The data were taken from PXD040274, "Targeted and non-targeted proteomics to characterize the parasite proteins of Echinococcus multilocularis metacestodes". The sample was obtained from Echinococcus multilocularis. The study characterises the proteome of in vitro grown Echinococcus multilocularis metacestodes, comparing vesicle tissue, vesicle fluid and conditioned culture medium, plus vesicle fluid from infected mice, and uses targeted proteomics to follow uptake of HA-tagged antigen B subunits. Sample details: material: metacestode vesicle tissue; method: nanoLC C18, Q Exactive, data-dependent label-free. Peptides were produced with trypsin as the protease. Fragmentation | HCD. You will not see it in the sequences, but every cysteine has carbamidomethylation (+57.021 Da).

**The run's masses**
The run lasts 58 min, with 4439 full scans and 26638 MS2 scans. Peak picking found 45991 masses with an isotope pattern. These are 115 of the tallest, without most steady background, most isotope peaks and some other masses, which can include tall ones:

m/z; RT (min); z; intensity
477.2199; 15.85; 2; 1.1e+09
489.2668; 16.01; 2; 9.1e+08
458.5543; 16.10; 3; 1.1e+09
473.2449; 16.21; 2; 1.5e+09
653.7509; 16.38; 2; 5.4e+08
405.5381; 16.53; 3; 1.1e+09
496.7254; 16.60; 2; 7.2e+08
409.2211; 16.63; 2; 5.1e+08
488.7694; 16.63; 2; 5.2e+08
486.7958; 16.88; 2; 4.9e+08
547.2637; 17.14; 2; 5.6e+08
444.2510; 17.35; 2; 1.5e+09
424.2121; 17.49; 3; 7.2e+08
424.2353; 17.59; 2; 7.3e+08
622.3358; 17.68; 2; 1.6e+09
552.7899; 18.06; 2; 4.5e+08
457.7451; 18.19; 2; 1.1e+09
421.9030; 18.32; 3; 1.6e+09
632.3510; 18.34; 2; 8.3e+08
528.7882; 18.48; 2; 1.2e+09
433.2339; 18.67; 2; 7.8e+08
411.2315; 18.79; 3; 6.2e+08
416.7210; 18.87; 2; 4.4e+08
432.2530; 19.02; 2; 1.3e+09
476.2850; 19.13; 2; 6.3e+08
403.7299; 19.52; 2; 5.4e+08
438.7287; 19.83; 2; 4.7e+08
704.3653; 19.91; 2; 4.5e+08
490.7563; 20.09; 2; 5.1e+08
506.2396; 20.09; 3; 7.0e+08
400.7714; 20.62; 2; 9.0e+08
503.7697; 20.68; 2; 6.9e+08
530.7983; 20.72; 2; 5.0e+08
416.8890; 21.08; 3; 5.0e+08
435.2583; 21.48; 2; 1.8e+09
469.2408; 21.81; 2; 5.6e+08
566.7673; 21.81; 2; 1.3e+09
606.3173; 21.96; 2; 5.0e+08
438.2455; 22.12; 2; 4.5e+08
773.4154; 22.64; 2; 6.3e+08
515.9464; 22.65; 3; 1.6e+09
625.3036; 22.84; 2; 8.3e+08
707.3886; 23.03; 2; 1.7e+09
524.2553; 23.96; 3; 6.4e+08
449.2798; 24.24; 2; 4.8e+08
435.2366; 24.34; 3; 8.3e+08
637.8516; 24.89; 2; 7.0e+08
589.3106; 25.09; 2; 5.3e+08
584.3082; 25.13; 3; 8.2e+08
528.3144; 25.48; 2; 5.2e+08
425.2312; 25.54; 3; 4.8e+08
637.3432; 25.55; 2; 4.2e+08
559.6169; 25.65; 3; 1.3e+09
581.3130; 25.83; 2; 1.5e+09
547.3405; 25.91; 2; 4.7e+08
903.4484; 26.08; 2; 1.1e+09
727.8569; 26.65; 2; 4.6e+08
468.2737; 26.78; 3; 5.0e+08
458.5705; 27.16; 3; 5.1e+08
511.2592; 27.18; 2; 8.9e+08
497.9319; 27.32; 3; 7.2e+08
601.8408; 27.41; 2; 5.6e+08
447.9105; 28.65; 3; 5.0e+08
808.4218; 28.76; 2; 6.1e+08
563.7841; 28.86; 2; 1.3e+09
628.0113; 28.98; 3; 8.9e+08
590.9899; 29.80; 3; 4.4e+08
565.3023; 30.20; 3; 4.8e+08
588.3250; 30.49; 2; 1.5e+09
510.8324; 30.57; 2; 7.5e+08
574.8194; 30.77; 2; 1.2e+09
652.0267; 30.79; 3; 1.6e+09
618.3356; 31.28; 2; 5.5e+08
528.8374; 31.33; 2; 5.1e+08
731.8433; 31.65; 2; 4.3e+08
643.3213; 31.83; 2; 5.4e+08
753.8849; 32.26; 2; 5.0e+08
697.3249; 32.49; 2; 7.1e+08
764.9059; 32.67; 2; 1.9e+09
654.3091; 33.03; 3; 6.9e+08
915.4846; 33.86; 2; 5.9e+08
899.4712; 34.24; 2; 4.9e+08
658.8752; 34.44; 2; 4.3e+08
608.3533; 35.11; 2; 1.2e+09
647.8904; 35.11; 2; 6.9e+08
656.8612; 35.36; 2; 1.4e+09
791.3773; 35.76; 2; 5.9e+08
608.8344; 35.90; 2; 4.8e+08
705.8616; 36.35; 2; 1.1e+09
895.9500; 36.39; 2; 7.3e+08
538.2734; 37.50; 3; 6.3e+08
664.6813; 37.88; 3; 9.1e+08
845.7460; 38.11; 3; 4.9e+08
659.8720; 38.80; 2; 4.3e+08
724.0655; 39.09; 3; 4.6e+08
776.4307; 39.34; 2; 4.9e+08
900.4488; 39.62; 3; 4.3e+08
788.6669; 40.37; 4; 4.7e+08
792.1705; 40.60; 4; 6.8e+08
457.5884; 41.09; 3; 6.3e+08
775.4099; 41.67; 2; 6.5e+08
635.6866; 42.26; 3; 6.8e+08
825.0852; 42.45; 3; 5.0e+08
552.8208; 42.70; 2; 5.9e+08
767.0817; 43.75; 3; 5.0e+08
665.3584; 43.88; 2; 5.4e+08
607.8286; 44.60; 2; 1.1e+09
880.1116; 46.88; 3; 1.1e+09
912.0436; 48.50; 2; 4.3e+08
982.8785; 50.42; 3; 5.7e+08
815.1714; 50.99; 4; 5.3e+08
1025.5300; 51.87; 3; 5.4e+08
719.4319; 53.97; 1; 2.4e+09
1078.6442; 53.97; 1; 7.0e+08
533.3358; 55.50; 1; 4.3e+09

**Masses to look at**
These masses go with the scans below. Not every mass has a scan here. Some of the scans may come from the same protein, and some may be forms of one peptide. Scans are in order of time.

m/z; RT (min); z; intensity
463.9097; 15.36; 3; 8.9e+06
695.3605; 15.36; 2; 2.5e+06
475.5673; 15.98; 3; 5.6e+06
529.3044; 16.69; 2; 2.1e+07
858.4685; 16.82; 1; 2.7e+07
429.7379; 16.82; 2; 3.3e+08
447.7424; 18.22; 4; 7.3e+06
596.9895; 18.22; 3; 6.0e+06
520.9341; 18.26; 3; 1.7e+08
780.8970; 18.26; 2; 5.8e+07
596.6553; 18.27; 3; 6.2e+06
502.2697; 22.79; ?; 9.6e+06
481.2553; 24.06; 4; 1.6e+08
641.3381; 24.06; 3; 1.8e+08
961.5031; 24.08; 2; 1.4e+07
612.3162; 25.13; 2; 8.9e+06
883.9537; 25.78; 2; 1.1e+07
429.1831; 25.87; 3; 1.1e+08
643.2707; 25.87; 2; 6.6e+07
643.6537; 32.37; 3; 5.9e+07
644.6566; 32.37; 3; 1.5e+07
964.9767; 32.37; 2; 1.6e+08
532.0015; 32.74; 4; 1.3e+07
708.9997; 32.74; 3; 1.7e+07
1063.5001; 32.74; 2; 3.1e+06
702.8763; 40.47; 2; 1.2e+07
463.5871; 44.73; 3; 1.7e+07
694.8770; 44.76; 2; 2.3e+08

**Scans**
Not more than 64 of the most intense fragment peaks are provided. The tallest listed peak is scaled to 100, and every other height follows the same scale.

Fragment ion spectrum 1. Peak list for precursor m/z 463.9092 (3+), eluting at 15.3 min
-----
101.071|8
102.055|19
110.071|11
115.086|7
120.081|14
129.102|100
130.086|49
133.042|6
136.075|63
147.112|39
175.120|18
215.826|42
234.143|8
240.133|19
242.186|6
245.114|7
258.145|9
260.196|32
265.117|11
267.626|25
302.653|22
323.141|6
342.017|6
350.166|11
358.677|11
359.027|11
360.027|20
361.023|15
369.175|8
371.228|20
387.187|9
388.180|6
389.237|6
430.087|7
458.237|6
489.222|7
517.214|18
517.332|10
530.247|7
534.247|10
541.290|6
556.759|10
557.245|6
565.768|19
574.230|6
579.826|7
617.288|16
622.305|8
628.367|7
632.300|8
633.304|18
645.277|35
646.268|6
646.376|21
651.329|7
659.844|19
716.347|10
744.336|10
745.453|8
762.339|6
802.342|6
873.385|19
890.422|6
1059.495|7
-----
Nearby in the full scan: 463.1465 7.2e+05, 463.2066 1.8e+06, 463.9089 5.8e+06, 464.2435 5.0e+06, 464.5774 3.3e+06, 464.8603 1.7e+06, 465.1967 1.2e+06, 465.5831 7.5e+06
Top candidate: ACREQVEKELK
Assignment confidence: 99%
Alternatives: none in contention
From: 14-3-3 protein epsilon (EmuJ_000231300, A0A087W1V5)
Peaks accounted for: imm. Q (101.071); imm. E (102.055); y_1-H2O (129.102); y_1-NH3 (130.086); imm. C(cam) (133.042); y_1 (147.112); y_2-H2O (242.186); y_2 (260.196); b_5²⁺ (323.141); int(EKE-H2O) (369.175); y_3-H2O (371.228); int(EKE) (387.187); b_3 (388.180); y_3 (389.237); precursor-NH3³⁺ (458.237); a_4 (489.222); b_4 (517.214); y_4 (517.332); b_9-H2O²⁺ (556.759); b_9-NH3²⁺ (557.245); b_9²⁺ (565.768); y_9²⁺ (579.826); b_10²⁺ (622.305); y_5-H2O (628.367); b_5 (645.277); y_5 (646.376); y_10-NH3²⁺ (651.329); y_10²⁺ (659.844); a_6 (716.347); b_6 (744.336); y_6 (745.453); b_7 (873.385)

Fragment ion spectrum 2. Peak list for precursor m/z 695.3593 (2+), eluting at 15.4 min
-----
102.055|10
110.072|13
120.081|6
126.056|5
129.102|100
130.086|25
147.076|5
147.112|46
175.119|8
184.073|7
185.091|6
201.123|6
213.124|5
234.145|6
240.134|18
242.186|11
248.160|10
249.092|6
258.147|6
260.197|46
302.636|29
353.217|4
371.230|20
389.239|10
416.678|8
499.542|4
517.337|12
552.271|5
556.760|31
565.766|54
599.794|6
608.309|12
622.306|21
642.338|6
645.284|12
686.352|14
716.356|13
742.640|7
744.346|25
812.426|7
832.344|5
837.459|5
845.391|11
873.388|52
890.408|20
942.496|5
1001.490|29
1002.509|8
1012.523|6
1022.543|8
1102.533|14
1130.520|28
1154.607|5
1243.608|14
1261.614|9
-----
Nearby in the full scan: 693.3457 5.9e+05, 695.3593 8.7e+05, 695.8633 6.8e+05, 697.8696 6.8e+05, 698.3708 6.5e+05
Same neutral mass as scan 1, at another charge and at about the same time. The peaks in common include that scan's b_6, b_7, b_9²⁺, b_10²⁺, y_1, y_2, y_3 and y_4.
Top candidate: ACREQVEKELK
Assignment confidence: 99%
Alternatives: none in contention
From: 14-3-3 protein epsilon (EmuJ_000231300, A0A087W1V5)
Peaks accounted for: imm. E (102.055); y_1-H2O (129.102); y_1-NH3 (130.086); y_1 (147.112); int(EK-H2O) (240.134); y_2-H2O (242.186); int(EK) (258.147); y_2 (260.197); y_3-H2O (371.230); y_3 (389.239); y_4 (517.337); b_9-H2O²⁺ (556.760); b_9²⁺ (565.766); b_10²⁺ (622.306); b_5 (645.284); precursor-H2O²⁺ (686.352); b_6 (744.346); a_7 (845.391); b_7 (873.388); b_8 (1001.490); a_9 (1102.533); b_9 (1130.520); b_10 (1243.608)

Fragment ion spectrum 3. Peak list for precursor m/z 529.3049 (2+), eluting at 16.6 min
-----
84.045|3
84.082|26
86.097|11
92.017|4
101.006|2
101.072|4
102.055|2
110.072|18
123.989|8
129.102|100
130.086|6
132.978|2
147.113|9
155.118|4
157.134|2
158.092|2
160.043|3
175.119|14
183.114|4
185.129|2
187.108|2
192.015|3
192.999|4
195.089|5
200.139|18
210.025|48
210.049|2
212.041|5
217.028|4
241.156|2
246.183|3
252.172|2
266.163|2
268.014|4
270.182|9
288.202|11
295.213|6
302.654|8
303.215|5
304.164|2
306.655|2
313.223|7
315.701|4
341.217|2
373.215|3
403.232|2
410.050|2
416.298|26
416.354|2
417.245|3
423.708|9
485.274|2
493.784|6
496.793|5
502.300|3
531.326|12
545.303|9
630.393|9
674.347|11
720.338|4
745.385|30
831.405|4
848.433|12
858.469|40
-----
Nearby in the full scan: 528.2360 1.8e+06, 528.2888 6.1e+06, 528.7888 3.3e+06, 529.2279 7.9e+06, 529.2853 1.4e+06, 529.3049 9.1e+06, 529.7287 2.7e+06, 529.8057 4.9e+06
Top candidate: AKLAEQIER
Assignment confidence: 99%
Alternatives: none in contention
From: 14-3-3 protein epsilon (EmuJ_000231300, A0A087W1V5)
Peaks accounted for: imm. E-H2O (84.045); imm. K-NH3 (84.082); imm. L/I (86.097); imm. Q (101.072); imm. E (102.055); y_1-NH3 (158.092); y_1 (175.119); b_2-NH3 (183.114); b_2 (200.139); b_3-H2O (295.213); y_2 (304.164); b_3 (313.223); y_3 (417.245); y_8-NH3²⁺ (485.274); y_8²⁺ (493.784); y_4 (545.303); y_5 (674.347); y_6 (745.385); y_7 (858.469)

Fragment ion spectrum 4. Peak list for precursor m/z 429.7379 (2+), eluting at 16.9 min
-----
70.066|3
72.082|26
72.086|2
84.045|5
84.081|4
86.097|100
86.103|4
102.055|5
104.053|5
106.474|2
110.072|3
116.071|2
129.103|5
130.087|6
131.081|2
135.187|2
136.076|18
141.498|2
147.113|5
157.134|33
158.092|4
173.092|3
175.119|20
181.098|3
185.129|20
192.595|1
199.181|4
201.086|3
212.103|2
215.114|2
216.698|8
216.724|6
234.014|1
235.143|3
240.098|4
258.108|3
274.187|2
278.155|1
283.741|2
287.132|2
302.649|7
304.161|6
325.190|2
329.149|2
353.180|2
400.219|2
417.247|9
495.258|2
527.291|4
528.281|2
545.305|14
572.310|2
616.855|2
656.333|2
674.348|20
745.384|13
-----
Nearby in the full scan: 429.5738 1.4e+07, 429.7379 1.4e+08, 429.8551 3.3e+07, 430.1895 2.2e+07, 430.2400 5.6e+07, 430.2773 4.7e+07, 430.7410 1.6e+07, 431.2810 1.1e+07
Relative to scan 3, the neutral mass is about 199.13 Da lighter. The peaks in common include scan 3's y_1, y_2, y_3, y_4, y_5 and y_6.
Top candidate: LAEQIER
Assignment confidence: 99%
Alternatives: none in contention
From: 14-3-3 protein epsilon (EmuJ_000231300, A0A087W1V5)
Peaks accounted for: imm. E-H2O (84.045); imm. L/I (86.097); imm. E (102.055); a_2 (157.134); y_1-NH3 (158.092); int(AE-CO) (173.092); y_1 (175.119); b_2 (185.129); int(AE) (201.086); int(EQ-H2O) (240.098); int(EQ) (258.108); y_2-NH3 (287.132); y_2 (304.161); y_3-NH3 (400.219); y_3 (417.247); y_4-H2O (527.291); y_4-NH3 (528.281); y_4 (545.305); y_5-H2O (656.333); y_5 (674.348); y_6 (745.384)

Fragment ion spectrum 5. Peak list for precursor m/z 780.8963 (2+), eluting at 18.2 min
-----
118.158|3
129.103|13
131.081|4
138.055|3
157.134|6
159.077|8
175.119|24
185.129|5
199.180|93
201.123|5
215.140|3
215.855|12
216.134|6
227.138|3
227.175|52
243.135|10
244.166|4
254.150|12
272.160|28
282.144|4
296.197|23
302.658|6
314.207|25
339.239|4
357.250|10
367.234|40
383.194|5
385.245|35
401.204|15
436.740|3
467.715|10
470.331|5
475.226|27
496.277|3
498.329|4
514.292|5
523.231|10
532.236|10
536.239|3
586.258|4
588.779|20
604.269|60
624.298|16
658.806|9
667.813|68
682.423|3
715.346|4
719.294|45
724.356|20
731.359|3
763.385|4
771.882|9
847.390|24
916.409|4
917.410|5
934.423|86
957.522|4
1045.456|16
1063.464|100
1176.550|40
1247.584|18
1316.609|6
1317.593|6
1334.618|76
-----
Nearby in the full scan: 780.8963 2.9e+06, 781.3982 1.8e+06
Top candidate: IISAIESKDEGNER
Assignment confidence: 99%
Alternatives: none in contention
From: 14-3-3 protein epsilon (EmuJ_000231300, A0A087W1V5)
Peaks accounted for: int(SA-CO) (131.081); int(AI-CO) (157.134); int(SA) (159.077); y_1 (175.119); int(AI) (185.129); a_2 (199.180); int(IS) (201.123); int(IE-CO) (215.140); int(SK) (216.134); b_2 (227.175); int(IE) (243.135); int(ISA-H2O) (254.150); int(ISA) (272.160); b_3-H2O (296.197); b_3 (314.207); a_4 (357.250); b_4-H2O (367.234); b_4 (385.245); int(SAIE) (401.204); y_8²⁺ (467.715); a_5 (470.331); y_4 (475.226); b_5 (498.329); y_9-H2O²⁺ (523.231); y_9²⁺ (532.236); y_5-H2O (586.258); y_10²⁺ (588.779); y_5 (604.269); y_11²⁺ (624.298); y_12-H2O²⁺ (658.806); y_12²⁺ (667.813); y_13-H2O²⁺ (715.346); y_6 (719.294); y_13²⁺ (724.356); y_7 (847.390); y_8-H2O (916.409); y_8-H2O+i (917.410); y_8 (934.423); b_9 (957.522); y_9-H2O (1045.456); y_9 (1063.464); y_10 (1176.550); y_11 (1247.584); y_12-H2O (1316.609); y_12-NH3 (1317.593); y_12 (1334.618)

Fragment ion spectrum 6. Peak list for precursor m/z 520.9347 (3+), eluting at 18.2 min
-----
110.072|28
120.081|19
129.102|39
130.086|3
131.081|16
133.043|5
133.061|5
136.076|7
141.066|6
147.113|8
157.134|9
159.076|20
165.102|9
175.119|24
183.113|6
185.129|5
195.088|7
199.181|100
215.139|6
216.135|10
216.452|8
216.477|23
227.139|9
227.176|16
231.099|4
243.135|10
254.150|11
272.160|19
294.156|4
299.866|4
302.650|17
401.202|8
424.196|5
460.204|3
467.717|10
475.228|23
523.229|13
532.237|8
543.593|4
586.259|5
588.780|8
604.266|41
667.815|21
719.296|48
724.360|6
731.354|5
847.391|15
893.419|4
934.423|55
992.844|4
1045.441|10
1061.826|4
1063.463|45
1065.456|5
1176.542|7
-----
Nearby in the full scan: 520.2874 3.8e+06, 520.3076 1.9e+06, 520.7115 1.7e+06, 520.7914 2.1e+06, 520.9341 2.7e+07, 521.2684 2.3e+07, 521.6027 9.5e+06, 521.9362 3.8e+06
Same neutral mass as scan 5, at another charge and at about the same time. Recurring here: that scan's y_8, y_8²⁺, y_9, y_9²⁺, y_10, y_10²⁺, y_12²⁺ and y_13²⁺.
Top candidate: IISAIESKDEGNER
Assignment confidence: 99%
Alternatives: none in contention
From: 14-3-3 protein epsilon (EmuJ_000231300, A0A087W1V5)
Peaks accounted for: int(SA-CO) (131.081); int(SA-H2O) (141.066); int(AI-CO) (157.134); int(SA) (159.076); y_1 (175.119); int(AI) (185.129); a_2 (199.181); int(IE-CO) (215.139); int(SK) (216.135); b_2 (227.176); int(IE) (243.135); int(ISA-H2O) (254.150); int(ISA) (272.160); int(SAIE) (401.202); y_7²⁺ (424.196); int(ESKD) (460.204); y_8²⁺ (467.717); y_4 (475.228); y_9-H2O²⁺ (523.229); y_9²⁺ (532.237); y_5-H2O (586.259); y_10²⁺ (588.780); y_5 (604.266); y_12²⁺ (667.815); y_6 (719.296); y_13²⁺ (724.360); y_7 (847.391); y_8 (934.423); y_9-H2O (1045.441); y_9 (1063.463); y_10 (1176.542)

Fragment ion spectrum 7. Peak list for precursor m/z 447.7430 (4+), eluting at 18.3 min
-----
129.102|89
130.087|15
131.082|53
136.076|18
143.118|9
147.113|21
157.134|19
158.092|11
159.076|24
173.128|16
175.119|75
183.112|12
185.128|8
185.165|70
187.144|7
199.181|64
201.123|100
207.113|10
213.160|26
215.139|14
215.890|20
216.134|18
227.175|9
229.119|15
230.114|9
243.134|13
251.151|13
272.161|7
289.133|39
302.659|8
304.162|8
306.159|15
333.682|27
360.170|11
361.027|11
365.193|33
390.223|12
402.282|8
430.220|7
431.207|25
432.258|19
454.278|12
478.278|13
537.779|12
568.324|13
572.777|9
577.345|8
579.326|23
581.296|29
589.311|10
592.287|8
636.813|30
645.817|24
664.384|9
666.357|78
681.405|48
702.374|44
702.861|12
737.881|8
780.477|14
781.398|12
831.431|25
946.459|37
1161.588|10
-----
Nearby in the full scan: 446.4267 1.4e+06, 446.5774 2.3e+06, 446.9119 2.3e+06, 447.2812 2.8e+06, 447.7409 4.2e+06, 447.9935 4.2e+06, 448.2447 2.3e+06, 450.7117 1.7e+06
Against scan 6, this peptide measures about 227.16 Da heavier. The peaks in common include that scan's b_2. Shifted by that mass, divided by the ion's charge: that scan's y_1 to 402.282 (y_3 here), y_5 to 831.431 (y_7 here), y_6 to 946.459 (y_8 here), y_7²⁺ to 537.779 (y_9²⁺ here), y_8 to 1161.588 (y_10 here).
Top candidate: IISAIESKDEGNERVK
Assignment confidence: 99%
Alternatives: none in contention
From: 14-3-3 protein epsilon (EmuJ_000231300, A0A087W1V5)
Peaks accounted for: y_1-H2O (129.102); y_1-NH3 (130.087); y_1 (147.113); a_2 (199.181); b_2 (227.175); int(ISA) (272.161); y_3 (402.282); y_9²⁺ (537.779); y_10²⁺ (581.296); y_11-H2O²⁺ (636.813); y_11²⁺ (645.817); y_13²⁺ (737.881); y_14²⁺ (781.398); y_7 (831.431); y_8 (946.459); y_10 (1161.588)

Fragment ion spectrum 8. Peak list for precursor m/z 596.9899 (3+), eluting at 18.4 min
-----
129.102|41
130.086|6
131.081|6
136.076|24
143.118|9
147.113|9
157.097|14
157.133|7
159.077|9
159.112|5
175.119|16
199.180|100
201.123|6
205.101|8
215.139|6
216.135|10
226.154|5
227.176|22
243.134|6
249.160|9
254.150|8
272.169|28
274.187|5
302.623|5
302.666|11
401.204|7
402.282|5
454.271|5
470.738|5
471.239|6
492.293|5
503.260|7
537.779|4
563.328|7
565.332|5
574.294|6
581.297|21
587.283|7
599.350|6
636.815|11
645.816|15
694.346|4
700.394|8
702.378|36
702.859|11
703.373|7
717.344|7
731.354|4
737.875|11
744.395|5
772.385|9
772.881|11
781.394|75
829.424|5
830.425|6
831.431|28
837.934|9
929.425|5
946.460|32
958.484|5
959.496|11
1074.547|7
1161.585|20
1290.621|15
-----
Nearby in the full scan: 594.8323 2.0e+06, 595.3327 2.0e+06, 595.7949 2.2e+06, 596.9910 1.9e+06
Top candidate: IISAIESKDEGNERVK selected as M+1
Assignment confidence: 99%
Alternatives: none in contention
From: 14-3-3 protein epsilon (EmuJ_000231300, A0A087W1V5)
Peaks accounted for: y_1-H2O (129.102); y_1-NH3 (130.086); int(SA-CO) (131.081); y_1 (147.113); int(SA) (159.077); a_2 (199.180); int(IS) (201.123); int(IE-CO) (215.139); int(SK) (216.135); b_2 (227.176); int(IE) (243.134); int(SAIE) (401.204); y_3 (402.282); y_9²⁺ (537.779); y_10²⁺ (581.297); y_11-H2O²⁺ (636.815); y_11²⁺ (645.816); y_13²⁺ (737.875); y_14-H2O²⁺ (772.385); y_14-NH3²⁺ (772.881); y_14²⁺ (781.394); y_15-NH3²⁺ (829.424); y_7 (831.431); y_15²⁺ (837.934); y_8-NH3 (929.425); y_8 (946.460); y_9 (1074.547); y_10 (1161.585); y_11 (1290.621)

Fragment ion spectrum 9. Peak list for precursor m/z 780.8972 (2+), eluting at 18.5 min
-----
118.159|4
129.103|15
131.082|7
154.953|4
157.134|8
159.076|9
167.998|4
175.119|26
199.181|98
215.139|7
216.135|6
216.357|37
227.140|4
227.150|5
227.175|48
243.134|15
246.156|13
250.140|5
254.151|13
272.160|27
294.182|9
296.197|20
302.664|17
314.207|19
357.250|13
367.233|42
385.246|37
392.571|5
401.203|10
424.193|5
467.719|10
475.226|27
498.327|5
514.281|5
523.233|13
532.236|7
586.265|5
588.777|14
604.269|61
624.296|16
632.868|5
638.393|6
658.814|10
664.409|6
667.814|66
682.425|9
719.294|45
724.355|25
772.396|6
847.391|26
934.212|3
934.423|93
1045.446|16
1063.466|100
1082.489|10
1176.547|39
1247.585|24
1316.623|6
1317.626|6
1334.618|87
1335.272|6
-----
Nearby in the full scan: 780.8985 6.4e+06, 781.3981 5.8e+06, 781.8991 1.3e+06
Same precursor as scan 5 and at about the same time. Recurring here: that scan's y_9²⁺, y_10, y_10²⁺, y_11, y_11²⁺, y_12, y_12²⁺ and y_13²⁺.
Top candidate: IISAIESKDEGNER
Assignment confidence: 99%
Alternatives: none in contention
From: 14-3-3 protein epsilon (EmuJ_000231300, A0A087W1V5)
Peaks accounted for: int(SA-CO) (131.082); int(SA) (159.076); y_1 (175.119); a_2 (199.181); int(IE-CO) (215.139); int(SK) (216.135); b_2 (227.175); int(IE) (243.134); int(ISA-H2O) (254.151); int(ISA) (272.160); b_3-H2O (296.197); b_3 (314.207); a_4 (357.250); b_4-H2O (367.233); b_4 (385.246); int(SAIE) (401.203); y_8²⁺ (467.719); y_4 (475.226); b_5 (498.327); y_9-H2O²⁺ (523.233); y_9²⁺ (532.236); y_10²⁺ (588.777); y_5 (604.269); y_11²⁺ (624.296); y_12-H2O²⁺ (658.814); y_12²⁺ (667.814); y_6 (719.294); y_13²⁺ (724.355); y_7 (847.391); y_8 (934.423); y_9-H2O (1045.446); y_9 (1063.466); y_10 (1176.547); y_11 (1247.585); y_12 (1334.618)

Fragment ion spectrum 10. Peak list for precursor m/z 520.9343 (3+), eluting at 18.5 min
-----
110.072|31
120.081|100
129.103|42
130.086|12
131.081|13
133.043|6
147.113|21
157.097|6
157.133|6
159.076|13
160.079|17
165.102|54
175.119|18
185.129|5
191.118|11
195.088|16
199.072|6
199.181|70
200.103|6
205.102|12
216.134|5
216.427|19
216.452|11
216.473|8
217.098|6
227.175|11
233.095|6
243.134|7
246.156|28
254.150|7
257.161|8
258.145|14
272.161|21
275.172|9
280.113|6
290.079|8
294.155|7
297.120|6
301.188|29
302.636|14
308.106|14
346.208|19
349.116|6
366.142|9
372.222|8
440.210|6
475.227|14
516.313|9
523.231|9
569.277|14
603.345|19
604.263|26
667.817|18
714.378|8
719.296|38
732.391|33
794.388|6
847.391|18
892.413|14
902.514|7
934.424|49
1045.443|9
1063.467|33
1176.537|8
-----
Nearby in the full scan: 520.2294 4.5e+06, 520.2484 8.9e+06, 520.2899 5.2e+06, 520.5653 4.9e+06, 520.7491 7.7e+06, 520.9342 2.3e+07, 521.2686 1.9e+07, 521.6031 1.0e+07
Same precursor as scan 6 and at about the same time. The peaks in common include that scan's b_2, y_1, y_4, y_6, y_7, y_8, y_9 and y_12²⁺.
Top candidate: IISAIESKDEGNER
Assignment confidence: 99%
Alternatives: none in contention
From: 14-3-3 protein epsilon (EmuJ_000231300, A0A087W1V5)
Peaks accounted for: y_1 (175.119); a_2 (199.181); b_2 (227.175); int(ISA-H2O) (254.150); int(ISA) (272.161); y_5²⁺ (302.636); y_4 (475.227); y_9-H2O²⁺ (523.231); y_12²⁺ (667.817); y_6 (719.296); y_7 (847.391); y_8 (934.424); y_9 (1063.467)

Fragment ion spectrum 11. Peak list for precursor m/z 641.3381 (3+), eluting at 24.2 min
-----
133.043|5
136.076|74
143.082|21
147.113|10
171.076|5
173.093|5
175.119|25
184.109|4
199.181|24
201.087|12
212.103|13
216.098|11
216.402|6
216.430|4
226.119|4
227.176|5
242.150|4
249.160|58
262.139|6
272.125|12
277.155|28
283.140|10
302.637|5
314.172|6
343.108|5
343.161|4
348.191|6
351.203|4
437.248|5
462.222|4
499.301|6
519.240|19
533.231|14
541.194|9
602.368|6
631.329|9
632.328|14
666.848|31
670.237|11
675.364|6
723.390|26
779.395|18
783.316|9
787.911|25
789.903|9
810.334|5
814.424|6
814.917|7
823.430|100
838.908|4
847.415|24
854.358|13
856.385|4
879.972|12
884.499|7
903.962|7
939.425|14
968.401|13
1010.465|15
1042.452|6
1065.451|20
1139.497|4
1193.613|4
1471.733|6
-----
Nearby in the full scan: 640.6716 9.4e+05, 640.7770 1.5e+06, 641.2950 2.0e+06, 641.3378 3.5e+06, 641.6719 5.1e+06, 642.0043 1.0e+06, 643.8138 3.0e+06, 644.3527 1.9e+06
Top candidate: YLAEIATASERDEVAKR
Assignment confidence: 99%
Alternatives: none in contention
From: 14-3-3 protein epsilon (EmuJ_000231300, A0A087W1V5)
Peaks accounted for: imm. Y (136.076); int(AT) (173.093); y_1 (175.119); int(AE) (201.087); a_2 (249.160); b_2 (277.155); int(LAE) (314.172); b_3 (348.191); y_7²⁺ (437.248); y_5 (602.368); y_11²⁺ (631.329); y_12²⁺ (666.848); y_13²⁺ (723.390); y_14-NH3²⁺ (779.395); y_14²⁺ (787.911); y_15-H2O²⁺ (814.424); y_15-NH3²⁺ (814.917); y_15²⁺ (823.430); y_16²⁺ (879.972)

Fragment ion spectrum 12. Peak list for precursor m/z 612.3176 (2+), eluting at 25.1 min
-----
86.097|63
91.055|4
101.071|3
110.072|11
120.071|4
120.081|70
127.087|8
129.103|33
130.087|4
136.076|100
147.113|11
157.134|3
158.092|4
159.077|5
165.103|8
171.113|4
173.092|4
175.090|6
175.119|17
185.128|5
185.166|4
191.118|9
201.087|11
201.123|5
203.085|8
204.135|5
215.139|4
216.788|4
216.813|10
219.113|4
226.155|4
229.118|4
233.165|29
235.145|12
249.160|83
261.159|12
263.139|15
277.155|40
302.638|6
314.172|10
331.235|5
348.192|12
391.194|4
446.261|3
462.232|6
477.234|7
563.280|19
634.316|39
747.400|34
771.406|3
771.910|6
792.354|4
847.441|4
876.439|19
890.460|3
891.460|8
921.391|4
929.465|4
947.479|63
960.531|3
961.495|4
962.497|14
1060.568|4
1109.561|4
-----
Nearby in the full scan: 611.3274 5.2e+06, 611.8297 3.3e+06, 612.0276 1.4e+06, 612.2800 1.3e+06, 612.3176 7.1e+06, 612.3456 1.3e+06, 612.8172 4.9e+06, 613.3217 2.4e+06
Relative to scan 11, the neutral mass is about 698.37 Da lighter. Recurring here: that scan's b_2, b_3 and y_1.
Top candidate: YLAEIATASER
Assignment confidence: 99%
Alternatives: none in contention
From: 14-3-3 protein epsilon (EmuJ_000231300, A0A087W1V5)
Peaks accounted for: imm. L/I (86.097); imm. Y (136.076); int(LA-CO) (157.134); y_1-NH3 (158.092); int(AS) (159.077); int(AT) (173.092); y_1 (175.119); int(LA) (185.128); int(AE) (201.087); a_2 (249.160); b_2 (277.155); int(LAE) (314.172); b_3 (348.192); y_3 (391.194); y_4 (462.232); b_4 (477.234); y_5 (563.280); y_6 (634.316); y_7 (747.400); y_8 (876.439); y_9-H2O (929.465); y_9 (947.479); y_10 (1060.568)
Likely interfering peptide: IFAGSSNVDLAK, 2+, precursor 611.33. Ions: y_1 (147.113); b_2 (261.159); y_3 (331.235); y_4 (446.261); y_9 (890.460); y_10 (961.495)

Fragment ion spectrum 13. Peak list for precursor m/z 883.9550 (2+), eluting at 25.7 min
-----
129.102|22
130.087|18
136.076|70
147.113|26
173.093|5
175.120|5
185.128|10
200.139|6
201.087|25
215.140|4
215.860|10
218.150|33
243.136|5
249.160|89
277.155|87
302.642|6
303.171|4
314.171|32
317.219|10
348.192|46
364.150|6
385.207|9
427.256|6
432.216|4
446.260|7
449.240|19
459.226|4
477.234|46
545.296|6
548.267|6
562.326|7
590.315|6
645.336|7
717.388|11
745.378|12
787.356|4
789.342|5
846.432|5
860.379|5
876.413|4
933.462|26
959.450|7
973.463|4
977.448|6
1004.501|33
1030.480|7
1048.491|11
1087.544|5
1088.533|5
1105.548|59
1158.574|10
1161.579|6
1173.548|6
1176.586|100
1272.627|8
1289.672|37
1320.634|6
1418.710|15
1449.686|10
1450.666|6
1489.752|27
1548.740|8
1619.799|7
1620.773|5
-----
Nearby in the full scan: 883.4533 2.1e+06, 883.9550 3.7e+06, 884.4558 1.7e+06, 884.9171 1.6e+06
Top candidate: YLAEIATASERDEVAK selected as M+1
Assignment confidence: 99%
Alternatives: none in contention
From: 14-3-3 protein epsilon (EmuJ_000231300, A0A087W1V5)
Peaks accounted for: y_1-H2O (129.102); y_1-NH3 (130.087); imm. Y (136.076); y_1 (147.113); int(AT) (173.093); int(LA) (185.128); y_2-H2O (200.139); int(AE) (201.087); int(EI-CO) (215.140); y_2 (218.150); int(EI) (243.136); a_2 (249.160); b_2 (277.155); int(LAE) (314.171); y_3 (317.219); b_3 (348.192); int(AEIA) (385.207); int(LAEI) (427.256); y_4 (446.260); a_4 (449.240); b_4-H2O (459.226); b_4 (477.234); a_5 (562.326); b_5 (590.315); y_12²⁺ (645.336); y_6 (717.388); y_14²⁺ (745.378); y_7 (846.432); y_8 (933.462); y_9 (1004.501); y_10-H2O (1087.544); y_10 (1105.548); y_11-H2O (1158.574); y_11 (1176.586); y_12 (1289.672); b_12 (1320.634); y_13 (1418.710); b_13 (1449.686); y_14 (1489.752); b_15 (1619.799)

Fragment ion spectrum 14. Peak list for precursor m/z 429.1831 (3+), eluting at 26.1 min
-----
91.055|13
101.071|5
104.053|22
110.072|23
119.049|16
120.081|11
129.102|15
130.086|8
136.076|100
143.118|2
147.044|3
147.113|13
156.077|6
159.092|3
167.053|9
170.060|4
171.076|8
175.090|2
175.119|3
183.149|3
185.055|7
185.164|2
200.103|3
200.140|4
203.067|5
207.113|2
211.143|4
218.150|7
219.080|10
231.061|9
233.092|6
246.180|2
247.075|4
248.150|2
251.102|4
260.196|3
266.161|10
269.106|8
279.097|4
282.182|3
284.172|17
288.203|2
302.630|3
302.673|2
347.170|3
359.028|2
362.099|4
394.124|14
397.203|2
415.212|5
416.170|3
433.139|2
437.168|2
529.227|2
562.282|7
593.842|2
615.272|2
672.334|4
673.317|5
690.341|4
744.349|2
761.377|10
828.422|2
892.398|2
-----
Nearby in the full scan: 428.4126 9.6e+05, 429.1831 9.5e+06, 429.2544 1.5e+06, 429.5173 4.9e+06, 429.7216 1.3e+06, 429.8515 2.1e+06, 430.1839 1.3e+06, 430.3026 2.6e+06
Top candidate: YDDMAQFMHK
Assignment confidence: 99%
Alternatives: none in contention
From: 14-3-3 protein epsilon (EmuJ_000231300, A0A087W1V5)
Peaks accounted for: imm. Q (101.071); imm. M (104.053); imm. H (110.072); imm. F (120.081); y_1-H2O (129.102); y_1-NH3 (130.086); imm. Y (136.076); y_1 (147.113); int(AQ) (200.103); int(DD-CO) (203.067); int(DM-CO) (219.080); int(DD) (231.061); int(DM) (247.075); a_2 (251.102); y_2-H2O (266.161); int(MH) (269.106); b_2 (279.097); y_2 (284.172); int(AQF) (347.170); int(DDM) (362.099); b_3 (394.124); y_3-H2O (397.203); y_3 (415.212); int(DDMA) (433.139); y_4 (562.282); y_5-NH3 (673.317); y_5 (690.341); y_6-NH3 (744.349); y_6 (761.377)

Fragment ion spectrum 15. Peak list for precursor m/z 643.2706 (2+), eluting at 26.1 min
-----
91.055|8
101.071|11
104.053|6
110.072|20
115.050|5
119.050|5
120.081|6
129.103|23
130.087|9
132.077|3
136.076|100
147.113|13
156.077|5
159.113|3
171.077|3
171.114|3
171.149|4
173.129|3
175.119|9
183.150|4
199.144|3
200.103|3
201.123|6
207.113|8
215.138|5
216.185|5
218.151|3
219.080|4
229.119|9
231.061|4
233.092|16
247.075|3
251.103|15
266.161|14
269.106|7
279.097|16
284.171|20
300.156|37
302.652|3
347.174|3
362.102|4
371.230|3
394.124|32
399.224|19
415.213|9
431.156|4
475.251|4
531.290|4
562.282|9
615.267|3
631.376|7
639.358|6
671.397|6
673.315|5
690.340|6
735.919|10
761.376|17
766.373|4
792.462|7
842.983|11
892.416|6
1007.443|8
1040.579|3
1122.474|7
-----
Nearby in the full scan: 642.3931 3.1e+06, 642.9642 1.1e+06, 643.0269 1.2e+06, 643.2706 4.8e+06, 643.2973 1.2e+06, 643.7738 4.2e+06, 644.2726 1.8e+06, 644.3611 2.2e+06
The same neutral mass as scan 14, at another charge and at about the same time. The peaks in common include that scan's b_2, b_3, y_1, y_2, y_3, y_4, y_5 and y_6.
Top candidate: YDDMAQFMHK
Assignment confidence: 99%
Alternatives: none in contention
From: 14-3-3 protein epsilon (EmuJ_000231300, A0A087W1V5)
Peaks accounted for: imm. Q (101.071); imm. M (104.053); imm. H (110.072); imm. F (120.081); y_1-H2O (129.103); y_1-NH3 (130.087); imm. Y (136.076); y_1 (147.113); int(AQ) (200.103); int(DM-CO) (219.080); int(DD) (231.061); int(DM) (247.075); a_2 (251.103); y_2-H2O (266.161); int(MH) (269.106); b_2 (279.097); y_2 (284.171); int(AQF) (347.174); int(DDM) (362.102); b_3 (394.124); y_3 (415.213); y_4 (562.282); y_5-NH3 (673.315); y_5 (690.340); y_6 (761.376); y_7 (892.416); y_8 (1007.443); y_9 (1122.474)

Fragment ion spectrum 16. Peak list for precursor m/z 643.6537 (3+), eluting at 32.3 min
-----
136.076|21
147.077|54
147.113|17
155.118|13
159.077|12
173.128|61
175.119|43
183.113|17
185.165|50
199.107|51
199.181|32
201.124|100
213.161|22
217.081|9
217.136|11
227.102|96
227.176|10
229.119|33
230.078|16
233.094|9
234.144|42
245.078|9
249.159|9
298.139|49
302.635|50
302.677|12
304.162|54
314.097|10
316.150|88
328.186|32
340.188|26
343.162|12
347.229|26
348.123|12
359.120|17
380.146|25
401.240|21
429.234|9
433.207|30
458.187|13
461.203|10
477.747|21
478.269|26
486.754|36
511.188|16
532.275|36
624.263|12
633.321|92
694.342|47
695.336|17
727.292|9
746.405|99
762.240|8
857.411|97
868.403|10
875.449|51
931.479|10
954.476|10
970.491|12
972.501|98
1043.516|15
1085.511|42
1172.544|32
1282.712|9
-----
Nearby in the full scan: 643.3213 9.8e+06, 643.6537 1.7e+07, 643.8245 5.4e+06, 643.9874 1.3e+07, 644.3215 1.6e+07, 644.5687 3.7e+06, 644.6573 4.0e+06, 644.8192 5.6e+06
Top candidate: IVDLNDESAPELTVEER
Assignment confidence: 99%
Alternatives: none in contention
From: 14-3-3 protein epsilon (EmuJ_000231300, A0A087W1V5)
Peaks accounted for: y_1 (175.119); a_2 (185.165); b_2 (213.161); int(APE) (298.139); y_2 (304.162); b_3 (328.186); int(PEL) (340.188); int(DLN) (343.162); int(NDE) (359.120); y_3 (433.207); int(DLND) (458.187); y_8-H2O²⁺ (477.747); y_8²⁺ (486.754); y_4 (532.275); y_5 (633.321); y_6 (746.405); b_8-H2O (868.403); y_7 (875.449); y_8 (972.501)
Likely interfering peptide: LSDIYSEMISK, 2+, precursor 643.32. Ions: y_1 (147.113); b_2 (201.124); y_2 (234.144); b_3 (316.150); y_3 (347.229); b_4 (429.234); y_4 (478.269); y_6 (694.342); y_7 (857.411); y_8 (970.491); y_10 (1172.544)

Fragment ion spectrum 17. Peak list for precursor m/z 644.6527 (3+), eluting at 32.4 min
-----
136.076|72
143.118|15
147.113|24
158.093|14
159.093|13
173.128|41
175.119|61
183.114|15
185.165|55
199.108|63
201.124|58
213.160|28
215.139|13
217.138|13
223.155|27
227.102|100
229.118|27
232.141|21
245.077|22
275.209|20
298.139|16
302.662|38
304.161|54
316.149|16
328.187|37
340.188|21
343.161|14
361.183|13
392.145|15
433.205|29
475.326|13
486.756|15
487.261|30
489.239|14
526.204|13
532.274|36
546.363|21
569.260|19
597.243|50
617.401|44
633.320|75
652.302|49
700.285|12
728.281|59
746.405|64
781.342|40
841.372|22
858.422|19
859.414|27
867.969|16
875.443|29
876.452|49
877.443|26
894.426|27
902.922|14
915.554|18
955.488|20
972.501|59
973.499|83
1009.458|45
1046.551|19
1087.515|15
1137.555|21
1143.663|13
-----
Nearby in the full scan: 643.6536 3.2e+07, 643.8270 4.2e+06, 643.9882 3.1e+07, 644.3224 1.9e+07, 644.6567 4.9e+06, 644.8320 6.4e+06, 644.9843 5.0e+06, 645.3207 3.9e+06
Top candidate: IVDLN(deam)DESAPELTVEER selected as M+2
Assignment confidence: 60%
Alternatives: IVDLNDESAPELTVEER selected as M+3 (confidence 30%)
The 1 Da shift has two readings: isotope or deamidation.
From: 14-3-3 protein epsilon (EmuJ_000231300, A0A087W1V5)
Peaks accounted for, assuming the first: y_1-NH3 (158.093); y_1 (175.119); a_2 (185.165); b_2 (213.160); int(APE) (298.139); y_2 (304.161); b_3 (328.187); int(PEL) (340.188); y_3 (433.205); y_8²⁺ (486.756); y_8²⁺+i (487.261); y_4 (532.274); y_5 (633.320); y_6 (746.405); y_7-NH3 (858.422); y_7 (875.443); y_7+i (876.452); y_8 (972.501); y_8+i (973.499)

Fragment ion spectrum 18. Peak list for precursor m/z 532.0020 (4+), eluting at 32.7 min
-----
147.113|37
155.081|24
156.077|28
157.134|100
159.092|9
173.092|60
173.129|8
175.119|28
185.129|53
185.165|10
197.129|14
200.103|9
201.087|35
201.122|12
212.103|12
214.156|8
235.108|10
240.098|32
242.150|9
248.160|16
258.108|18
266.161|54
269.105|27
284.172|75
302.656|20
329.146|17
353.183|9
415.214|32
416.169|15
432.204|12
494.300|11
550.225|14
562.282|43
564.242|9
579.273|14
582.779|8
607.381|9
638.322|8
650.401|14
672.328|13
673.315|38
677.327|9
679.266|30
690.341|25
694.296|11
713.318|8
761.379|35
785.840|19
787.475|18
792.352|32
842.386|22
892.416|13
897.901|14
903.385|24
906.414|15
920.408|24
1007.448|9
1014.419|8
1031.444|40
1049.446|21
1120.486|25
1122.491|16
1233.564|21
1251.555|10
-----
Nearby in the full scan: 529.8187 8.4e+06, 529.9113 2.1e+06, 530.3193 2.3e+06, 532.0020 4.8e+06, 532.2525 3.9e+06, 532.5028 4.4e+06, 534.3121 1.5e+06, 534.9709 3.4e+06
Relative to scan 14, the neutral mass is about 839.45 Da heavier. Recurring here: that scan's y_1, y_2, y_3, y_4, y_5 and y_6. Shifted by that mass: scan 14's b_3 to 1233.564 (b_10 here).
Top candidate: LAEQIERYDDMAQFMHK
Assignment confidence: 99%
Alternatives: none in contention
From: 14-3-3 protein epsilon (EmuJ_000231300, A0A087W1V5)
Peaks accounted for: y_1 (147.113); a_2 (157.134); b_2 (185.129); y_2-H2O (266.161); y_2 (284.172); int(AEQ) (329.146); y_3 (415.214); int(RYDD) (550.225); y_4 (562.282); int(ERYD) (564.242); y_5-NH3 (673.315); y_5 (690.341); y_6 (761.379); y_12²⁺ (785.840); y_13²⁺ (842.386); y_7 (892.416); y_14-NH3²⁺ (897.901); y_14²⁺ (906.414); y_8 (1007.448); b_10 (1233.564)

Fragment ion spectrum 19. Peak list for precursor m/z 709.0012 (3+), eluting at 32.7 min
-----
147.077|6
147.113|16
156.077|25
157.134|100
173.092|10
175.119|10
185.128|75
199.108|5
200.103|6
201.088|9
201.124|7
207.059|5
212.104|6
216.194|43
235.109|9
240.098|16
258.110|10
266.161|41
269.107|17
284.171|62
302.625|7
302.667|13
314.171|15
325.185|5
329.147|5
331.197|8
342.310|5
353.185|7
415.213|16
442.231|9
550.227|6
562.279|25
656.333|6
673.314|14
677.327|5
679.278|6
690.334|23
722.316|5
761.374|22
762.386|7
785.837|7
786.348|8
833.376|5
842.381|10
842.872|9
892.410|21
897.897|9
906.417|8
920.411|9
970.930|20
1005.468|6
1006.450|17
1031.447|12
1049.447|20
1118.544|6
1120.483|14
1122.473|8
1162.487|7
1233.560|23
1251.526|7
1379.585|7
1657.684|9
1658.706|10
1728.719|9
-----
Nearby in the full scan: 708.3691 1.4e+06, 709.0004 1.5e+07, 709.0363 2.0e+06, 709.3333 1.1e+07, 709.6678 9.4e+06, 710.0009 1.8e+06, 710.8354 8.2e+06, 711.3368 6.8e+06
The same neutral mass as scan 18, in a different charge state and at about the same time. Recurring here: scan 18's y_3, y_4, y_5, y_6, y_7, y_12²⁺, y_13²⁺ and y_14²⁺.
Top candidate: LAEQIERYDDMAQFMHK
Assignment confidence: 99%
Alternatives: none in contention
From: 14-3-3 protein epsilon (EmuJ_000231300, A0A087W1V5)
Peaks accounted for: y_1 (147.113); a_2 (157.134); int(AE-CO) (173.092); b_2 (185.128); int(AQ) (200.103); int(AE) (201.088); y_2-H2O (266.161); int(MH) (269.107); y_2 (284.171); b_3 (314.171); int(AEQ) (329.147); y_3 (415.213); b_4 (442.231); int(RYDD) (550.227); y_4 (562.279); y_5-NH3 (673.314); y_5 (690.334); y_6 (761.374); y_12²⁺ (785.837); y_13-H2O²⁺ (833.376); y_13²⁺ (842.381); y_7 (892.410); y_14-NH3²⁺ (897.897); y_14²⁺ (906.417); y_15²⁺ (970.930); y_16²⁺ (1006.450); b_9 (1118.544); y_9 (1122.473); b_10 (1233.560)

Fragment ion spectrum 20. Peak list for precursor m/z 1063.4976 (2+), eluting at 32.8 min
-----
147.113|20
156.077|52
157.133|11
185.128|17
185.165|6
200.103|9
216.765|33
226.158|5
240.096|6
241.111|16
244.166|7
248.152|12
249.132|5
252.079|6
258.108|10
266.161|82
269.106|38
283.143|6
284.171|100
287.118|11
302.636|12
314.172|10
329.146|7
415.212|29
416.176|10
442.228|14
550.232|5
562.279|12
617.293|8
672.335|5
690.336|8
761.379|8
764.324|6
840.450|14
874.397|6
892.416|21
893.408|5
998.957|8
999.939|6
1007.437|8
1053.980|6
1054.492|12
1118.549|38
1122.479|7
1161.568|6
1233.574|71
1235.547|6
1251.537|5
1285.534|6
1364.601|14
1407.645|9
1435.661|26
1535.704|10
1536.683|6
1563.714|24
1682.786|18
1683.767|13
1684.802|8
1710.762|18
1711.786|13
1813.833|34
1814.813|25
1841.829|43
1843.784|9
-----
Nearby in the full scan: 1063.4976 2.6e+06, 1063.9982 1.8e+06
Top candidate: LAEQIERYDDMAQFMHK selected as M+1
Assignment confidence: 99%
Alternatives: none in contention
From: 14-3-3 protein epsilon (EmuJ_000231300, A0A087W1V5)
Peaks accounted for: y_1 (147.113); a_2 (157.133); b_2 (185.128); int(AQ) (200.103); int(EQ-H2O) (240.096); int(MH-CO) (241.111); int(EQ) (258.108); y_2-H2O (266.161); int(MH) (269.106); y_2 (284.171); b_3 (314.172); int(AEQ) (329.146); y_3 (415.212); int(FMH) (416.176); b_4 (442.228); y_4 (562.279); b_10²⁺ (617.293); y_5 (690.336); y_6 (761.379); b_7 (840.450); y_7 (892.416); y_8 (1007.437); precursor-H2O²⁺ (1053.980); precursor-NH3²⁺ (1054.492); b_9 (1118.549); y_9 (1122.479); b_10 (1233.574); y_10 (1285.534); b_11 (1364.601); b_12 (1435.661); b_13 (1563.714); a_14 (1682.786); y_13 (1683.767); b_14 (1710.762); a_15 (1813.833); b_15 (1841.829)

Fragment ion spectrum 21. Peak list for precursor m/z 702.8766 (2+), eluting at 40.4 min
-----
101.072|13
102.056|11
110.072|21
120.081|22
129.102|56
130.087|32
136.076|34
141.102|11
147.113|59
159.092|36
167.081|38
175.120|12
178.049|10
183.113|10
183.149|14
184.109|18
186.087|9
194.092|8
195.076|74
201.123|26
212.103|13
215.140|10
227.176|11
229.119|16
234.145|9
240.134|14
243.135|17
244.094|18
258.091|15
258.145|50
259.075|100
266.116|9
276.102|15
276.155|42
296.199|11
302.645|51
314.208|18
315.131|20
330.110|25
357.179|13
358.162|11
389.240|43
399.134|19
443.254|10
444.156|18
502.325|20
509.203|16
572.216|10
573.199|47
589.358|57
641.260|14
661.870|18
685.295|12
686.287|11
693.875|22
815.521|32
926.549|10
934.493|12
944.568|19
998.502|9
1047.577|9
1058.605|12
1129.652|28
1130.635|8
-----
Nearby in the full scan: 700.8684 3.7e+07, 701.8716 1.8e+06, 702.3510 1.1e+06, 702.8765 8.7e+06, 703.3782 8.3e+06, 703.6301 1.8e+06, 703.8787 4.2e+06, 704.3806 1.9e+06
Top candidate: QM(ox)ANEILSLLEK
Assignment confidence: 99%
Alternatives: none in contention
From: 14-3-3 protein epsilon (EmuJ_000231300, A0A087W1V5)
Peaks accounted for: a_1 (101.072); imm. E (102.056); y_1-H2O (129.102); y_1-NH3 (130.087); y_1 (147.113); int(LS-H2O) (183.113); int(AN) (186.087); int(LS) (201.123); b_2-CH4SO (212.103); int(EI-CO) (215.140); int(IL) (227.176); int(EI) (243.135); int(NE) (244.094); b_2-H2O (258.091); y_2-H2O (258.145); b_2-NH3 (259.075); b_2 (276.102); y_2 (276.155); int(ILS-H2O) (296.199); int(ILS) (314.208); int(ANE) (315.131); b_3-NH3 (330.110); int(NEI) (357.179); y_3 (389.240); int(EILS) (443.254); b_4-NH3 (444.156); y_4 (502.325); b_5-H2O (572.216); b_5-NH3 (573.199); y_5 (589.358); b_6-H2O (685.295); b_6-NH3 (686.287); precursor-H2O²⁺ (693.875); y_7 (815.521); y_8-H2O (926.549); y_8 (944.568); b_9-H2O (998.502); y_9 (1058.605); y_10 (1129.652)

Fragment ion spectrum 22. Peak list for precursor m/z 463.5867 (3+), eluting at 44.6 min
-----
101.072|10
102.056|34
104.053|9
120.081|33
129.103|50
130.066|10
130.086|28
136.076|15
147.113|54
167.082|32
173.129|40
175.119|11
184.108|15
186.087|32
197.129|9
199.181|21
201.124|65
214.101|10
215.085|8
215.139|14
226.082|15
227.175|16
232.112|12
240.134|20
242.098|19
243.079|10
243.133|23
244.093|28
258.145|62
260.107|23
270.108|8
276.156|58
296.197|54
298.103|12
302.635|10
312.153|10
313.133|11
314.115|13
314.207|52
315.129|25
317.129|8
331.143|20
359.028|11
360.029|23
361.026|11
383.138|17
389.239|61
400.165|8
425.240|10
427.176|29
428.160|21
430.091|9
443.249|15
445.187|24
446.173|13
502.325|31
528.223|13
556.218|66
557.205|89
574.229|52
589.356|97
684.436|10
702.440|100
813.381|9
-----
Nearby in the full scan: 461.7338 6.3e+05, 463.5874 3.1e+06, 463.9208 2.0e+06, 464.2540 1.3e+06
Against scan 21, this peptide measures about 16.00 Da lighter. The peaks in common include that scan's y_1, y_2, y_3, y_4 and y_5. Shifted by that mass: that scan's b_2 to 260.107.
Top candidate: QMANEILSLLEK
Assignment confidence: 99%
Alternatives: none in contention
From: 14-3-3 protein epsilon (EmuJ_000231300, A0A087W1V5)
Peaks accounted for: a_1 (101.072); imm. E (102.056); imm. M (104.053); y_1-H2O (129.103); y_1-NH3 (130.086); y_1 (147.113); int(LS-CO) (173.129); int(AN) (186.087); int(IL-CO) (199.181); int(LS) (201.124); int(EI-CO) (215.139); int(NE-H2O) (226.082); int(IL) (227.175); a_2 (232.112); b_2-H2O (242.098); b_2-NH3 (243.079); int(EI) (243.133); int(NE) (244.093); y_2-H2O (258.145); b_2 (260.107); y_2 (276.156); int(ILS-H2O) (296.197); b_3-H2O (313.133); b_3-NH3 (314.115); int(ILS) (314.207); int(ANE) (315.129); int(MAN) (317.129); b_3 (331.143); y_3 (389.239); b_4-H2O (427.176); b_4-NH3 (428.160); int(EILS) (443.249); b_4 (445.187); int(MANE) (446.173); y_4 (502.325); b_5-H2O (556.218); b_5-NH3 (557.205); b_5 (574.229); y_5 (589.356); y_6-H2O (684.436); y_6 (702.440)

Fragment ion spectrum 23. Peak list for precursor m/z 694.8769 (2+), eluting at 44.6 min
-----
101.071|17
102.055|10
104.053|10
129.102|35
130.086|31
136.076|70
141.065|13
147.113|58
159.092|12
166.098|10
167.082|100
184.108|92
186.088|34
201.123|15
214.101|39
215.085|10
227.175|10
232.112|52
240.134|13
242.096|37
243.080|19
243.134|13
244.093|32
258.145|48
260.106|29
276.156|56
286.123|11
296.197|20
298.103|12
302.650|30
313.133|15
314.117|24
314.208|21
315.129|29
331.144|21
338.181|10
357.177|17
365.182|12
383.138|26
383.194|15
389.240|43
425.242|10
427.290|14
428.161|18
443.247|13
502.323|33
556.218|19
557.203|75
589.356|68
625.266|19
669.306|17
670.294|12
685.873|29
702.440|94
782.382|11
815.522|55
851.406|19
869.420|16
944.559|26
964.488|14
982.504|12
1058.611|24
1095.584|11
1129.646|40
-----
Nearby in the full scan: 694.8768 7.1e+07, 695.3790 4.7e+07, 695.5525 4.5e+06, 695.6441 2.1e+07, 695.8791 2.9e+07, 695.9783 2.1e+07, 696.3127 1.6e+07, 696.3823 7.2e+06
The same neutral mass as scan 22, in a different charge state and at about the same time. Recurring here: scan 22's b_2, b_3, y_1, y_2, y_3, y_4, y_5 and y_6.
Top candidate: QMANEILSLLEK
Assignment confidence: 99%
Alternatives: none in contention
From: 14-3-3 protein epsilon (EmuJ_000231300, A0A087W1V5)
Peaks accounted for: a_1 (101.071); imm. E (102.055); imm. M (104.053); y_1-H2O (129.102); y_1-NH3 (130.086); y_1 (147.113); int(AN) (186.088); int(LS) (201.123); int(IL) (227.175); a_2 (232.112); b_2-H2O (242.096); b_2-NH3 (243.080); int(EI) (243.134); int(NE) (244.093); y_2-H2O (258.145); b_2 (260.106); y_2 (276.156); int(ILS-H2O) (296.197); b_3-H2O (313.133); b_3-NH3 (314.117); int(ILS) (314.208); int(ANE) (315.129); b_3 (331.144); int(NEI) (357.177); y_3 (389.240); int(ILSL) (427.290); b_4-NH3 (428.161); int(EILS) (443.247); y_4 (502.323); b_5-H2O (556.218); b_5-NH3 (557.203); y_5 (589.356); b_6-H2O (669.306); precursor-H2O²⁺ (685.873); y_6 (702.440); b_7-H2O (782.382); y_7 (815.522); b_8-H2O (869.420); y_8 (944.559); b_9-H2O (982.504); y_9 (1058.611); b_10-H2O (1095.584); y_10 (1129.646)

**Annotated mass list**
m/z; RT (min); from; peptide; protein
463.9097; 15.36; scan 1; ACREQVEKELK; 14-3-3 protein epsilon (A0A087W1V5)
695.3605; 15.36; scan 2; ACREQVEKELK; 14-3-3 protein epsilon (A0A087W1V5)
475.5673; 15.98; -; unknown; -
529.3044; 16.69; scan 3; AKLAEQIER; 14-3-3 protein epsilon (A0A087W1V5)
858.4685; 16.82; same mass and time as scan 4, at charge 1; LAEQIER; 14-3-3 protein epsilon (A0A087W1V5)
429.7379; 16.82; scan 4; LAEQIER; 14-3-3 protein epsilon (A0A087W1V5)
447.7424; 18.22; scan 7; IISAIESKDEGNERVK; 14-3-3 protein epsilon (A0A087W1V5)
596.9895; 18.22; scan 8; IISAIESKDEGNERVK selected as M+1; 14-3-3 protein epsilon (A0A087W1V5)
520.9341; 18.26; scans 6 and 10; IISAIESKDEGNER; 14-3-3 protein epsilon (A0A087W1V5)
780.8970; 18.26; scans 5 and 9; IISAIESKDEGNER; 14-3-3 protein epsilon (A0A087W1V5)
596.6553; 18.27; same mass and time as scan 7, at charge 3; IISAIESKDEGNERVK; 14-3-3 protein epsilon (A0A087W1V5)
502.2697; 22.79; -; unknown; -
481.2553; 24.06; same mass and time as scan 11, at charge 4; YLAEIATASERDEVAKR; 14-3-3 protein epsilon (A0A087W1V5)
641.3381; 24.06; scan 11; YLAEIATASERDEVAKR; 14-3-3 protein epsilon (A0A087W1V5)
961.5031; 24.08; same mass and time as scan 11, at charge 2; YLAEIATASERDEVAKR; 14-3-3 protein epsilon (A0A087W1V5)
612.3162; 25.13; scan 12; YLAEIATASER; 14-3-3 protein epsilon (A0A087W1V5)
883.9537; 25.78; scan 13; YLAEIATASERDEVAK selected as M+1; 14-3-3 protein epsilon (A0A087W1V5)
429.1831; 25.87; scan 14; YDDMAQFMHK; 14-3-3 protein epsilon (A0A087W1V5)
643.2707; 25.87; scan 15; YDDMAQFMHK; 14-3-3 protein epsilon (A0A087W1V5)
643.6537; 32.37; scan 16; IVDLNDESAPELTVEER; 14-3-3 protein epsilon (A0A087W1V5)
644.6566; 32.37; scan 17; IVDLN(deam)DESAPELTVEER selected as M+2 (uncertain); 14-3-3 protein epsilon (A0A087W1V5)
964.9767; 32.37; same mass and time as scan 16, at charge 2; IVDLNDESAPELTVEER; 14-3-3 protein epsilon (A0A087W1V5)
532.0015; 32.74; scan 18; LAEQIERYDDMAQFMHK; 14-3-3 protein epsilon (A0A087W1V5)
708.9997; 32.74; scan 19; LAEQIERYDDMAQFMHK; 14-3-3 protein epsilon (A0A087W1V5)
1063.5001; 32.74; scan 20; LAEQIERYDDMAQFMHK selected as M+1; 14-3-3 protein epsilon (A0A087W1V5)
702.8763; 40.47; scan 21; QM(ox)ANEILSLLEK; 14-3-3 protein epsilon (A0A087W1V5)
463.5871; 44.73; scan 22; QMANEILSLLEK; 14-3-3 protein epsilon (A0A087W1V5)
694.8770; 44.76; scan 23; QMANEILSLLEK; 14-3-3 protein epsilon (A0A087W1V5)

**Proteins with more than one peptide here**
- Scans 1, 2, 3, 4, 5, 6, 7, 8, 9, 10, 11, 12, 13, 14, 15, 16, 17, 18, 19, 20, 21, 22 and 23: 12 peptides of 14-3-3 protein epsilon (EmuJ_000231300, A0A087W1V5). These scans cover residues 14-49, 69-84, 88-110 and 135-151 of its 295 residues.